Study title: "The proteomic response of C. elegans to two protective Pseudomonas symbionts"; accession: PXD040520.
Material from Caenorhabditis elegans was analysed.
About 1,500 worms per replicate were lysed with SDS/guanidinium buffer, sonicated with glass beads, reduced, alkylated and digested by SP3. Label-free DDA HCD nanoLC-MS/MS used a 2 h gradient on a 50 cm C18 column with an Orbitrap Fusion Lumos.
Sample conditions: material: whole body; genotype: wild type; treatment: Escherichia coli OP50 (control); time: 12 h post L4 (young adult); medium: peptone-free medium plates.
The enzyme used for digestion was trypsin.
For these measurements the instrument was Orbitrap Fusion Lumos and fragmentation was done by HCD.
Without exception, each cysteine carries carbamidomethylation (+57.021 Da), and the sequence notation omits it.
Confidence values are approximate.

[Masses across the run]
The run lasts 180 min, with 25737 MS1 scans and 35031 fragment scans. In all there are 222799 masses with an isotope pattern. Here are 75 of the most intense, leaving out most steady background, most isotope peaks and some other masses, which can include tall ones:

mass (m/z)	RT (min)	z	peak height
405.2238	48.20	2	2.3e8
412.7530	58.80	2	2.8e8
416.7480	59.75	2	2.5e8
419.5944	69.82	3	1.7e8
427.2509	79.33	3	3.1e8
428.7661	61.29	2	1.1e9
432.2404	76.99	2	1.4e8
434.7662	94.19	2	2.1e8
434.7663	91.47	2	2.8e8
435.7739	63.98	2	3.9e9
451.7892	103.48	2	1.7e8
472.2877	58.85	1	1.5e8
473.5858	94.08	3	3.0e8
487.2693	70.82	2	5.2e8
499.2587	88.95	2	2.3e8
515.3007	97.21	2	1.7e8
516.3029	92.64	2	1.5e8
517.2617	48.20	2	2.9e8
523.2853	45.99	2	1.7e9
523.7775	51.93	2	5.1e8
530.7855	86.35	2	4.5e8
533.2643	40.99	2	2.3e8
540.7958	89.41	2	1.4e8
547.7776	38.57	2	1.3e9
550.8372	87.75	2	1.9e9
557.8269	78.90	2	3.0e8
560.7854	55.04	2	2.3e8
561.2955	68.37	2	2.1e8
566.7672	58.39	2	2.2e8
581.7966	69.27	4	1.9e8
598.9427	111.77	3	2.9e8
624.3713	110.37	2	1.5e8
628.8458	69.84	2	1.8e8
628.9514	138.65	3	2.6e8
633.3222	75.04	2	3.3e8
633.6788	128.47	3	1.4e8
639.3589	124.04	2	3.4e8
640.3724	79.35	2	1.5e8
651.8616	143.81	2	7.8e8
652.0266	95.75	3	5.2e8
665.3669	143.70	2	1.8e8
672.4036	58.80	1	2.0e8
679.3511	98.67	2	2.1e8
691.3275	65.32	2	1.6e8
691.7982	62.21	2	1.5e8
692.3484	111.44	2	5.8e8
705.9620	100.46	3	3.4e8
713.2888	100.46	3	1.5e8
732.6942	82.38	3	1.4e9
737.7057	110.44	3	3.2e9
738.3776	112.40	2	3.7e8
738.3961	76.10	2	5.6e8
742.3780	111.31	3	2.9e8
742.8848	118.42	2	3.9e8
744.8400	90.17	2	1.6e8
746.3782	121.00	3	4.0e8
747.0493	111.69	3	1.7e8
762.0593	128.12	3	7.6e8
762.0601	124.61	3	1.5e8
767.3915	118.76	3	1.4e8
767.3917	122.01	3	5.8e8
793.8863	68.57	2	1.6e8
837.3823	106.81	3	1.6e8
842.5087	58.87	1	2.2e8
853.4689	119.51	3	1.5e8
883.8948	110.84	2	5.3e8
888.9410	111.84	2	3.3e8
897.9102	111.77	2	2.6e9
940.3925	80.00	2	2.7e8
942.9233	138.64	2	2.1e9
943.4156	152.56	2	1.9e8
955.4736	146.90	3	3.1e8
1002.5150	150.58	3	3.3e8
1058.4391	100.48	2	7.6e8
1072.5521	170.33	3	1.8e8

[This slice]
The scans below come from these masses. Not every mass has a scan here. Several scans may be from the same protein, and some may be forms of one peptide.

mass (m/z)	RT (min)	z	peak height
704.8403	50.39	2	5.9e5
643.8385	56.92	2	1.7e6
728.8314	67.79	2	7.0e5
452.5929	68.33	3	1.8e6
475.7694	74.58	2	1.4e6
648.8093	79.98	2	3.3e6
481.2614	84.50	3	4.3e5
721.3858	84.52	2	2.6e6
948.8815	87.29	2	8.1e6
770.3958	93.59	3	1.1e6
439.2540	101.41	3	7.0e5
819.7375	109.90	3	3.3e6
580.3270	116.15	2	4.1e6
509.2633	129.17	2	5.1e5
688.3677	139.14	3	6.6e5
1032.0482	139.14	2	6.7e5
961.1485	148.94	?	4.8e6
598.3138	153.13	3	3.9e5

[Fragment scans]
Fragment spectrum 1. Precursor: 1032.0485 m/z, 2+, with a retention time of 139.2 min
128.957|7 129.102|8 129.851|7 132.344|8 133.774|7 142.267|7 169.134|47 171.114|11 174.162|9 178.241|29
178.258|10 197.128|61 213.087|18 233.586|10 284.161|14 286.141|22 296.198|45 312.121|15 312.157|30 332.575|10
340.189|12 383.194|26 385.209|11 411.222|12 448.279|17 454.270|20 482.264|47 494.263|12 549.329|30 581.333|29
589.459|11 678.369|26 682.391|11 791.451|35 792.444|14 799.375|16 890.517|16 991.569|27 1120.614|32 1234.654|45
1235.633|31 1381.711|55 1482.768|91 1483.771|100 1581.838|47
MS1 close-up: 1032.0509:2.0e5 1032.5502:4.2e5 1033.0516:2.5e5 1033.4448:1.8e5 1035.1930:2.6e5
Peak identities:
448.279	y4
549.329	y5 +T
678.369	y6 +E
791.451	y7 +I
890.517	y8 +V
991.569	y9 +T
1120.614	y10 +E
1234.654	y11 +N
1381.711	y12 +F
1482.768	y13 +T
1581.838	y14 +V
171.114	b2 +VA
286.141	b3 +D
383.194	b4 +P
482.264	b5 +V
581.333	b6 +V
129.102	y1-H2O
454.270	a5
169.134	int. PV-CO
197.128	int. PV
213.087	int. DP
296.198	int. PVV
312.157	int. DPV
411.222	int. DPVV
1483.771	y13 isotope
Assignment: VADPVVTFNETVIETSTLK (confidence 99%)

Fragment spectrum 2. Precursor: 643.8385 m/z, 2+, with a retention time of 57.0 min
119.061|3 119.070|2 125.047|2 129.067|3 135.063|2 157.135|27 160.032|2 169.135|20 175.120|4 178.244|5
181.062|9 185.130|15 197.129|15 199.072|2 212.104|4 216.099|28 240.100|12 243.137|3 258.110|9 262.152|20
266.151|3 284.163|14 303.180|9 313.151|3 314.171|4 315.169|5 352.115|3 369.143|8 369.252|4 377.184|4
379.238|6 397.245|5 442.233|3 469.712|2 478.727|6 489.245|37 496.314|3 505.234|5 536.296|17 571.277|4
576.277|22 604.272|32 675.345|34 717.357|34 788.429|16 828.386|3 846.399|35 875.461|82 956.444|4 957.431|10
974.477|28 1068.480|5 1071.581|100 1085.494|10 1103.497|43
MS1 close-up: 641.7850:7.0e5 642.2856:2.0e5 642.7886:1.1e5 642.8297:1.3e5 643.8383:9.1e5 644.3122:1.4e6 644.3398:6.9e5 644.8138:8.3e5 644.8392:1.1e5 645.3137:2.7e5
Peak identities:
175.120	y1 +R
262.152	y2 +S
377.184	y3 +D
505.234	y4 +Q
576.277	y5 +A
675.345	y6 +V
788.429	y7 +I
875.461	y8 +S
1071.581	y10 +PV
536.296	y10^2
216.099	b2 +SQ
313.151	b3 +P
199.072	b2-NH3
169.135	int. PV-CO
197.129	int. PV
266.151	int. PVS-H2O
284.163	int. PVS
397.245	int. PVSI
496.314	int. PVSIV
Assignment: SQPVSIVAQDSR (confidence 99%)
Probably mixed in: AIEQELDGEQR [z=2] - b2 185.130, y2 303.180, b3 314.171, b4 442.233, y4 489.245, b5 571.277, y5 604.272, y6 717.357, y7 846.399, y9 1103.497

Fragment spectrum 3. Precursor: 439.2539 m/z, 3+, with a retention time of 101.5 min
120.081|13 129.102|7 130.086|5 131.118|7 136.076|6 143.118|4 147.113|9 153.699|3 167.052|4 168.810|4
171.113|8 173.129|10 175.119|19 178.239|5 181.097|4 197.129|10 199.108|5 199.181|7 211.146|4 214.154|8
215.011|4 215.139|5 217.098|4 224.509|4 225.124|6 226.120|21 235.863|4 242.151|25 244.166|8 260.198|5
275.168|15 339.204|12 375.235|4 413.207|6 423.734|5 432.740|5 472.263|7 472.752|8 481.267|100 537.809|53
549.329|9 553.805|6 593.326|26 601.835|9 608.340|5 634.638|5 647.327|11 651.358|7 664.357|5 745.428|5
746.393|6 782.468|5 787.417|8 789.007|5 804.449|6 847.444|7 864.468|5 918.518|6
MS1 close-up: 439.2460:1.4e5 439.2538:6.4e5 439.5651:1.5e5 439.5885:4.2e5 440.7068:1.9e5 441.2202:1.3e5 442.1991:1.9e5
Peak identities:
175.119	y1 +R
549.329	y4 +AFR
275.168	y4^2
664.357	y5 +D
864.468	y7 +TV
432.740	y7^2
481.267	y8^2 +P
537.809	y9^2 +L
601.835	y10^2 +Q
242.151	b2 +IQ
647.327	y5-NH3
746.393	y6-NH3
847.444	y7-NH3
423.734	y7-H2O^2
472.263	y8-H2O^2
472.752	y8-NH3^2
593.326	y10-NH3^2
225.124	b2-NH3
214.154	a2
171.113	int. PT-CO
181.097	int. PT-H2O
199.108	int. PT
211.146	int. LP
339.204	int. QLP
413.207	int. PTVD
120.081	immonium F
Assignment: IQLPTVDAFRR (confidence 99%)

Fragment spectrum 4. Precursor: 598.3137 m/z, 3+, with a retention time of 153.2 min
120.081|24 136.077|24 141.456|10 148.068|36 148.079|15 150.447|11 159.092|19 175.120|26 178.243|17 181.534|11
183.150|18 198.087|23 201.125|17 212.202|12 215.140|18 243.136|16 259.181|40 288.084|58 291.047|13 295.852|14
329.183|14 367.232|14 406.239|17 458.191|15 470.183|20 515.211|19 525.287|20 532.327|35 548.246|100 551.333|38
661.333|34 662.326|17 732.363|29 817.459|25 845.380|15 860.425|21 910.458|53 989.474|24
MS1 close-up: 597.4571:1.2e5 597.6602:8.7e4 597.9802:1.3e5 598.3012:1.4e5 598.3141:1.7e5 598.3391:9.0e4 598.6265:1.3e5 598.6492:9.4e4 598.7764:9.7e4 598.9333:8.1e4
Peak identities:
175.120	y1 +R
548.246	y5
661.333	y6 +L
732.363	y7 +A
860.425	y8 +Q
989.474	y9 +E
329.183	b4
198.087	b3-H2O
120.081	immonium F
Assignment: GSALLFTIEQALGDNSR as its M+1 isotope (confidence 90%)

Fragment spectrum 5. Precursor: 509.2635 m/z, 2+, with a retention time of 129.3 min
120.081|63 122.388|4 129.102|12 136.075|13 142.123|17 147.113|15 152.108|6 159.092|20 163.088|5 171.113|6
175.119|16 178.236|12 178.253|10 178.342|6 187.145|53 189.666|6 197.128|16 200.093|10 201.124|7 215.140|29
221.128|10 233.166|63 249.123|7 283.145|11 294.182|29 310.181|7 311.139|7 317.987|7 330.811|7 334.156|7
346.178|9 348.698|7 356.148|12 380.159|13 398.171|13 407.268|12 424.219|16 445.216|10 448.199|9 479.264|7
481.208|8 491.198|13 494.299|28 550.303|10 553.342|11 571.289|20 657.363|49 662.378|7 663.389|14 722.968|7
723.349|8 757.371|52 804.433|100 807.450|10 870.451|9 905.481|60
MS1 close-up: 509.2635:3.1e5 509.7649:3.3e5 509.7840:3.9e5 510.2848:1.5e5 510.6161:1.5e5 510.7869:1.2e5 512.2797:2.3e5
Peak identities:
147.113	y1 +K
310.181	y2 +Y
424.219	y3 +N
571.289	y4 +F
757.371	y5 +W
870.451	y6 +L
129.102	y1-H2O
233.166	a2
448.199	int. WFN
120.081	immonium F
136.075	immonium Y
159.092	immonium W
Assignment: FLWFNYK (confidence 99%)

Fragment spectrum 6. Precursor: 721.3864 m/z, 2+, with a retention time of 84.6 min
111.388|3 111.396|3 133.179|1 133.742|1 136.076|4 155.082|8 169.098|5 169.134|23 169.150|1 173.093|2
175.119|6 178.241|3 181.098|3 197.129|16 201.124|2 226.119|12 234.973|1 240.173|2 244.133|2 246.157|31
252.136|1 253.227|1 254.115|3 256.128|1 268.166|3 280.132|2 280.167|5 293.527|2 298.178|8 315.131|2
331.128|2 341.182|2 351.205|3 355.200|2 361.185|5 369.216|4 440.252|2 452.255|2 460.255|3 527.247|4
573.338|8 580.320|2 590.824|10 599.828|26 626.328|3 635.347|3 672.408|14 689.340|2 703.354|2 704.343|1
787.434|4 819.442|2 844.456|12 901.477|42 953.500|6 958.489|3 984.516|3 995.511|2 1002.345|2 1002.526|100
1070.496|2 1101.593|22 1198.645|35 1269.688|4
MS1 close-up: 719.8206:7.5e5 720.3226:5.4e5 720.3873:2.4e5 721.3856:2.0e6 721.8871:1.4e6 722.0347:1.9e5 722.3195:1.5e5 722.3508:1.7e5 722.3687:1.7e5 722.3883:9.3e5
Peak identities:
175.119	y1 +R
246.157	y2 +A
361.185	y3 +D
460.255	y4 +V
573.338	y5 +L
672.408	y6 +V
787.434	y7 +D
844.456	y8 +G
901.477	y9 +G
1002.526	y10 +T
1101.593	y11 +V
1198.645	y12 +P
599.828	y12^2
1269.688	y13 +A
635.347	y13^2
173.093	b2 +AT
244.133	b3 +A
341.182	b4 +P
440.252	b5 +V
984.516	y10-H2O
590.824	y12-H2O^2
155.082	b2-H2O
226.119	b3-H2O
169.098	int. AP
169.134	int. PV-CO
197.129	int. PV
201.124	int. VT
268.166	int. APV
280.167	int. PVT-H2O
298.178	int. PVT
331.128	int. TGGD
355.200	int. PVTG
369.216	int. TAPV
527.247	int. PVTGGD
Assignment: ATAPVTGGDVLVDAR (confidence 99%)

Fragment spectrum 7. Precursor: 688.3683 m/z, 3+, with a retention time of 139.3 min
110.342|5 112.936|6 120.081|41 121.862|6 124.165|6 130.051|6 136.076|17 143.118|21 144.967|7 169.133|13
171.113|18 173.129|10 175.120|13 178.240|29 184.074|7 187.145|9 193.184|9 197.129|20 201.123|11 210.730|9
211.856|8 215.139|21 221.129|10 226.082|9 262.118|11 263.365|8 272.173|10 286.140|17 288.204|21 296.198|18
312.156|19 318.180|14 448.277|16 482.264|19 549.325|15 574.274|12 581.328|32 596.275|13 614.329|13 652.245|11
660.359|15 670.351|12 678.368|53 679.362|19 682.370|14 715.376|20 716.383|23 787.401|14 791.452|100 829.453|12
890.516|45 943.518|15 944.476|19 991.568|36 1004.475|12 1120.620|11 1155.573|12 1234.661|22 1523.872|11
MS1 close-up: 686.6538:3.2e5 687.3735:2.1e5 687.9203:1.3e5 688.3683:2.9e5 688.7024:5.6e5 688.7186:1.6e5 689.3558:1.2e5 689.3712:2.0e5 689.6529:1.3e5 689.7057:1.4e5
Same neutral mass as scan 1, at another charge and at about the same time. Shared peaks include that scan's y4, y5, y6, y7, y8, y9, y10 and y11.
Peak identities:
448.277	y4
549.325	y5 +T
678.368	y6 +E
791.452	y7 +I
890.516	y8 +V
991.568	y9 +T
1120.620	y10 +E
1234.661	y11 +N
171.113	b2 +VA
286.140	b3 +D
482.264	b5 +PV
581.328	b6 +V
682.370	b7 +T
829.453	b8 +F
660.359	y6-H2O
1155.573	b11-H2O
143.118	a2
169.133	int. PV-CO
173.129	int. VT-CO
187.145	int. TL-CO
197.129	int. PV
201.123	int. VT
215.139	int. TL
262.118	int. FN
296.198	int. PVV
312.156	int. DPV
120.081	immonium F
Assignment: VADPVVTFNETVIETSTLK (confidence 99%)

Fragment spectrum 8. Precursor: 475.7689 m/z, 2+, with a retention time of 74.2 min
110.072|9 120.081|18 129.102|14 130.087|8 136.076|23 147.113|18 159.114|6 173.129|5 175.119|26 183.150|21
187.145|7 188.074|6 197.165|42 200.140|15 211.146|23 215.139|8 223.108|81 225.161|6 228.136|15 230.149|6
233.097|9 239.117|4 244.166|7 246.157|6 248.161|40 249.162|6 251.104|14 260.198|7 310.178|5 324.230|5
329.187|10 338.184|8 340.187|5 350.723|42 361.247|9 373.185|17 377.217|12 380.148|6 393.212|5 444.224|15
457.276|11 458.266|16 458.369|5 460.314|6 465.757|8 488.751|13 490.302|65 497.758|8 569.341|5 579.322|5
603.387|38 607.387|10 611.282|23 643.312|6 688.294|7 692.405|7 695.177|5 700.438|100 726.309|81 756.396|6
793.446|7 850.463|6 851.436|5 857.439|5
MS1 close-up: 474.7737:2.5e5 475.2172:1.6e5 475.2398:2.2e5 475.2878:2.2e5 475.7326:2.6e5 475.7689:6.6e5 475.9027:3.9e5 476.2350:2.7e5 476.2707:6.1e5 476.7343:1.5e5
Peak identities:
175.119	y1 +R
377.217	y3 +TT
490.302	y4 +L
603.387	y5 +L
700.438	y6 +P
350.723	y6^2
251.104	b2 +SY
223.108	a2
324.230	int. PLL
136.076	immonium Y
Assignment: SYPLLTTR (confidence 98%)

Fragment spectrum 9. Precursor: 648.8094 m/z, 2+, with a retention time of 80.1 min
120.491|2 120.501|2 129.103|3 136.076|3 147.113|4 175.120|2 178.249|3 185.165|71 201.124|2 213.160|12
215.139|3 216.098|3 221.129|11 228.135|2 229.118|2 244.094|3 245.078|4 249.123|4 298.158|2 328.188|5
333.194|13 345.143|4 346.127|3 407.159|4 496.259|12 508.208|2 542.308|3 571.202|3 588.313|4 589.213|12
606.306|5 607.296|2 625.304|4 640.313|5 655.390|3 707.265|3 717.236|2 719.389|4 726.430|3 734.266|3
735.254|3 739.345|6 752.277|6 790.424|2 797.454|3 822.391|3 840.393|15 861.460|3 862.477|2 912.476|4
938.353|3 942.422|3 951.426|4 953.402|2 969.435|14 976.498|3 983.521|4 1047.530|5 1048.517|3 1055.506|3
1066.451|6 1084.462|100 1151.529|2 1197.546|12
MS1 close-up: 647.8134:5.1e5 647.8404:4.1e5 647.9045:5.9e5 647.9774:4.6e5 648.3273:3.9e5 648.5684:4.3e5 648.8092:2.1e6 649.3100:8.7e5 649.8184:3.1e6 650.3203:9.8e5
Peak identities:
147.113	y1 +K
333.194	y2 +W
496.259	y3 +Y
625.304	y4 +E
739.345	y5 +N
840.393	y6 +T
969.435	y7 +E
1084.462	y8 +D
1197.546	y9 +I
213.160	b2 +VI
328.188	b3 +D
129.103	y1-H2O
607.296	y4-H2O
822.391	y6-H2O
951.426	y7-H2O
1066.451	y8-H2O
185.165	a2
201.124	int. ID-CO
216.098	int. TN
229.118	int. ID
244.094	int. NE
245.078	int. DE
345.143	int. ETN
346.127	int. DET
407.159	int. NEY
508.208	int. TNEY
136.076	immonium Y
Assignment: VIDETNEYWK (confidence 99%)

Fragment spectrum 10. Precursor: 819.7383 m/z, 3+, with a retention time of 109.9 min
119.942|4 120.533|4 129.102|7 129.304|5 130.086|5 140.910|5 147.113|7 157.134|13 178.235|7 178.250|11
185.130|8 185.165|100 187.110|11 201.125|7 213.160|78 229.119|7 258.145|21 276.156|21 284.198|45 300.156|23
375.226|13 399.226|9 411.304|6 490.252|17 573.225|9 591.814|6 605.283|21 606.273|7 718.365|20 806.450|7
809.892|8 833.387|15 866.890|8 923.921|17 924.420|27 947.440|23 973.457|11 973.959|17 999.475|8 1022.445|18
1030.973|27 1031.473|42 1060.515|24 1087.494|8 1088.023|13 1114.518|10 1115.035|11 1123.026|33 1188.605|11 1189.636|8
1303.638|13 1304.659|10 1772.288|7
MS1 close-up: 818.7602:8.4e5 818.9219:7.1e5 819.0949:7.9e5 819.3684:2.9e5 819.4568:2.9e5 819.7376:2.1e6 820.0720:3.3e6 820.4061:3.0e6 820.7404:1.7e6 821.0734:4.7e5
Peak identities:
147.113	y1 +K
276.156	y2 +E
375.226	y3 +V
490.252	y4 +D
605.283	y5 +D
718.365	y6 +I
833.387	y7 +D
947.440	y8 +N
1060.515	y9 +L
1188.605	y10 +K
1303.638	y11 +D
866.890	y15^2
923.921	y16^2 +N
973.457	y17^2 +V
1030.973	y18^2 +D
1087.494	y19^2 +I
1123.026	y20^2 +A
213.160	b2 +LV
284.198	b3 +A
129.102	y1-H2O
130.086	y1-NH3
258.145	y2-H2O
1022.445	y18-NH3^2
1114.518	y20-NH3^2
185.165	a2
157.134	int. AI-CO
185.130	int. AI
201.125	int. ID-CO
229.119	int. ID
300.156	int. AID
399.226	int. VAID
924.420	y16^2 isotope
973.959	y17^2 isotope
1031.473	y18^2 isotope
Assignment: LVAIDVNDENADKLNDIDDVEK (confidence 99%)

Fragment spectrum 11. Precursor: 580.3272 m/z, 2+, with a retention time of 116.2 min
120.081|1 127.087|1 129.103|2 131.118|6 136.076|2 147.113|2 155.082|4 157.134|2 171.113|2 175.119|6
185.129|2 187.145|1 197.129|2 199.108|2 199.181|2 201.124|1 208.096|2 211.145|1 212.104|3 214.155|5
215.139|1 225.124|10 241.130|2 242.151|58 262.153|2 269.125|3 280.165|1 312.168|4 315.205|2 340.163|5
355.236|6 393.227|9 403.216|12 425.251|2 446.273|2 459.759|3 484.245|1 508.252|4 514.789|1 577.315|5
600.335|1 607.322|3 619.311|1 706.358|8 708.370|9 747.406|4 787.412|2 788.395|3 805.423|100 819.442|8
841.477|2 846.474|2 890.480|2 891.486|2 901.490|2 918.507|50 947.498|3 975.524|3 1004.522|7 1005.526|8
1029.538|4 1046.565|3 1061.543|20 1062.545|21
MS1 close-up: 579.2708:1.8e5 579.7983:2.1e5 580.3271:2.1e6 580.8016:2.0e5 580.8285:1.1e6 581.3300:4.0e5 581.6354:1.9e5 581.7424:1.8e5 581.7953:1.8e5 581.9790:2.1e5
Against scan 3, the neutral mass is about 156.10 Da lighter. Shared peaks include scan 3's b2 and y1. Moved by the same mass, divided by the ion's charge: that scan's y4 to 393.227 (y3 here), y5 to 508.252 (y4 here), y7 to 708.370 (y6 here), y8^2 to 403.216 (y7^2 here), y9^2 to 459.759 (y8^2 here).
Peak identities:
175.119	y1 +R
393.227	y3 +AF
508.252	y4 +D
607.322	y5 +V
708.370	y6 +T
805.423	y7 +P
403.216	y7^2
918.507	y8 +L
459.759	y8^2
1046.565	y9 +Q
242.151	b2 +IQ
355.236	b3 +L
787.412	y7-H2O
788.395	y7-NH3
901.490	y8-NH3
1029.538	y9-NH3
225.124	b2-NH3
214.155	a2
171.113	int. PT-CO
199.108	int. PT
201.124	int. TV
211.145	int. LP
484.245	int. PTVDA
120.081	immonium F
Assignment: IQLPTVDAFR (confidence 99%)
Probably mixed in: ALEVFGLDPAK [z=2] - y1 147.113, b2 185.129, y3 315.205, y6 600.335, y7 747.406, y8 846.474, y9 975.524

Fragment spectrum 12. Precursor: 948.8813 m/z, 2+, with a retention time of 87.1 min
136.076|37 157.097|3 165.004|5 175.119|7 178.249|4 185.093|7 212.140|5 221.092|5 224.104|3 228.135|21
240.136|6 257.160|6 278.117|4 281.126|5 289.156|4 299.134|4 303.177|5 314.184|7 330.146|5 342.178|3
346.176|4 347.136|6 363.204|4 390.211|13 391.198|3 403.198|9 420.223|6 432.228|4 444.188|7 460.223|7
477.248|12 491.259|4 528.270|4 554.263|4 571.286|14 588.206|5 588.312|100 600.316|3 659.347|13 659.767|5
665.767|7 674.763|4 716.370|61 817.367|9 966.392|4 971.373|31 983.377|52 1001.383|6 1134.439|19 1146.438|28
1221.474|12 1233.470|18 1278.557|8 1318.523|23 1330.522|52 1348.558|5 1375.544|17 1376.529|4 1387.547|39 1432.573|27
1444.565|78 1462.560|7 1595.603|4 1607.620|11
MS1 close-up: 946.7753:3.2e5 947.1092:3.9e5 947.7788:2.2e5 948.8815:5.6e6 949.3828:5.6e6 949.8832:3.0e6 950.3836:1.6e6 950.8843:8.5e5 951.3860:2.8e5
Peak identities: no ion series assigned
Assignment: unidentified

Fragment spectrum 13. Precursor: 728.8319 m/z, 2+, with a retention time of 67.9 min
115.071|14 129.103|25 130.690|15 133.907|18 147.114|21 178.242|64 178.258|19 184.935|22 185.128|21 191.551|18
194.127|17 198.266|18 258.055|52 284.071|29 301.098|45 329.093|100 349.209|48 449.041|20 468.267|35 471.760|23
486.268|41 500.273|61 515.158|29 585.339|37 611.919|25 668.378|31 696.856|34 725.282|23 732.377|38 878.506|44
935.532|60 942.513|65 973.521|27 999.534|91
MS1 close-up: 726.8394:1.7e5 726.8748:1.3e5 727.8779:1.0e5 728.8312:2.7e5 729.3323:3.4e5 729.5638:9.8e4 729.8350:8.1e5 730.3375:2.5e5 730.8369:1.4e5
Peak identities:
147.114	y1 +K
349.209	y3 +TT
486.268	y4 +H
585.339	y5 +V
732.377	y6 +M[Oxidation]
942.513	y8 +PL
471.760	y8^2
999.534	y9 +G
500.273	y9^2
258.055	b2 +CN[Ammonia-loss]
329.093	b3 +A
515.158	b5 +EG
129.103	y1-H2O
668.378	y6-CH4SO
935.532	y9-CH4SO
301.098	a3
Assignment: CN[Ammonia-loss]AEGPLM[Oxidation]VHTTK (confidence 75%); other (confidence 25%)

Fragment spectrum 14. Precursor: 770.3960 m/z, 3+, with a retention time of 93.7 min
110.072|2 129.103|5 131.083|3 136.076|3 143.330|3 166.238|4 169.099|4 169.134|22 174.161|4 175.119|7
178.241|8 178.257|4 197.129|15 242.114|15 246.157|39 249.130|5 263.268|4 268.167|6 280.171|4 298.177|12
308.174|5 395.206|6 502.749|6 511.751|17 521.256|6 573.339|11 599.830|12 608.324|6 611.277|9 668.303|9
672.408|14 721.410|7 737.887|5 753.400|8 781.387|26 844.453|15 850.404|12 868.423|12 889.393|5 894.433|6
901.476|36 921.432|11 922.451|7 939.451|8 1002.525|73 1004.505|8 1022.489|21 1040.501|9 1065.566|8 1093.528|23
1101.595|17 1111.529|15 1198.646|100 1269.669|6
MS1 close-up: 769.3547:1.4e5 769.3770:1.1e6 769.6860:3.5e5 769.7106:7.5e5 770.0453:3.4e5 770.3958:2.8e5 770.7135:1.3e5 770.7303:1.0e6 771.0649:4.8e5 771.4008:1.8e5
Against scan 6, this peptide measures about 867.41 Da heavier. Recurring here: scan 6's y6, y8, y9, y10, y11, y12, y12^2 and y13. Moved by the same mass: scan 6's b2 to 1040.501 (b11 here), b3 to 1111.529 (b12 here).
Peak identities:
175.119	y1 +R
246.157	y2 +A
573.339	y5 +LVD
672.408	y6 +V
844.453	y8 +GD
901.476	y9 +G
1002.525	y10 +T
1101.595	y11 +V
1198.646	y12 +P
599.830	y12^2
1269.669	y13 +A
308.174	b3 +VAH
395.206	b4 +S
611.277	b6 +SE
668.303	b7 +G
781.387	b8 +L
868.423	b9 +S
939.451	b10 +A
1040.501	b11 +T
1111.529	b12 +A
850.404	b9-H2O
921.432	b10-H2O
1022.489	b11-H2O
511.751	b11-H2O^2
1093.528	b12-H2O
169.099	int. AP
169.134	int. PV-CO
197.129	int. PV
268.167	int. APV
298.177	int. PVT
110.072	immonium H
Assignment: VAHSSEGLSATAPVTGGDVLVDAR (confidence 99%)

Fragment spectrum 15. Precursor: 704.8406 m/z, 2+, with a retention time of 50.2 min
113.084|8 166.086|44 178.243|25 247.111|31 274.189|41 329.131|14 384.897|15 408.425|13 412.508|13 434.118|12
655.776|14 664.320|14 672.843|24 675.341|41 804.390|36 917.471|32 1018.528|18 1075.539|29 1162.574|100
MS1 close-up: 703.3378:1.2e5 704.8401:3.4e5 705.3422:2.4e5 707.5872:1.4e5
Peak identities:
274.189	y2 +VR
675.341	y6
804.390	y7 +E
917.471	y8 +L
1018.528	y9 +T
1075.539	y10 +G
1162.574	y11 +S
247.111	b2 +VM[Oxidation]
672.843	p-CH4SO^2
Assignment: VM[Oxidation]SGTLEANTDVR (confidence 99%)

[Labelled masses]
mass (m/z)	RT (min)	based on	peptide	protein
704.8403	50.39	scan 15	VM[Oxidation]SGTLEANTDVR	eftu-2
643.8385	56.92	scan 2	SQPVSIVAQDSR	eftu-2
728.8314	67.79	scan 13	CN[Ammonia-loss]AEGPLM[Oxidation]VHTTK (uncertain)	eftu-2, if the peptide is right
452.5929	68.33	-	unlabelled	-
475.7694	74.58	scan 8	SYPLLTTR	eftu-2
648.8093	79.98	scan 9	VIDETNEYWK	pyp-1
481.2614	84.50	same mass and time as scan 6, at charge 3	ATAPVTGGDVLVDAR	fat-1
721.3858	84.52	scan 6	ATAPVTGGDVLVDAR	fat-1
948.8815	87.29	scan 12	unlabelled	-
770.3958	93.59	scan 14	VAHSSEGLSATAPVTGGDVLVDAR	fat-1
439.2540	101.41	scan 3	IQLPTVDAFRR	fat-1
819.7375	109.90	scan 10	LVAIDVNDENADKLNDIDDVEK	pyp-1
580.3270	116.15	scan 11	IQLPTVDAFR	fat-1
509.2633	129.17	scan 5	FLWFNYK	fat-1
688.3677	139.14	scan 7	VADPVVTFNETVIETSTLK	eftu-2
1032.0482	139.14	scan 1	VADPVVTFNETVIETSTLK	eftu-2
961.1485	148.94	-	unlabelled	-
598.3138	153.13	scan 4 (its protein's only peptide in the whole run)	GSALLFTIEQALGDNSR as its M+1 isotope	ltah-1.1 (rests on one peptide)

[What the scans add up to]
- Scans 1, 2, 7, 8 and 15: 4 peptides of Tr-type G domain-containing protein (eftu-2, Q23463). These scans cover residues 186-197, 500-512, 617-624 and 659-677 of its 974 residues. Scan 13 may belong here too.
- Scans 3, 5, 6, 11 and 14: 5 peptides of Omega-3 fatty acid desaturase fat-1 (fat-1, Q9NEQ0). These scans cover residues 2-25, 51-61 and 371-377 of its 402 residues.
- Scans 9 and 10: 2 peptides of Inorganic pyrophosphatase 1 (pyp-1, Q18680). These scans cover residues 299-320 and 362-371 of its 427 residues.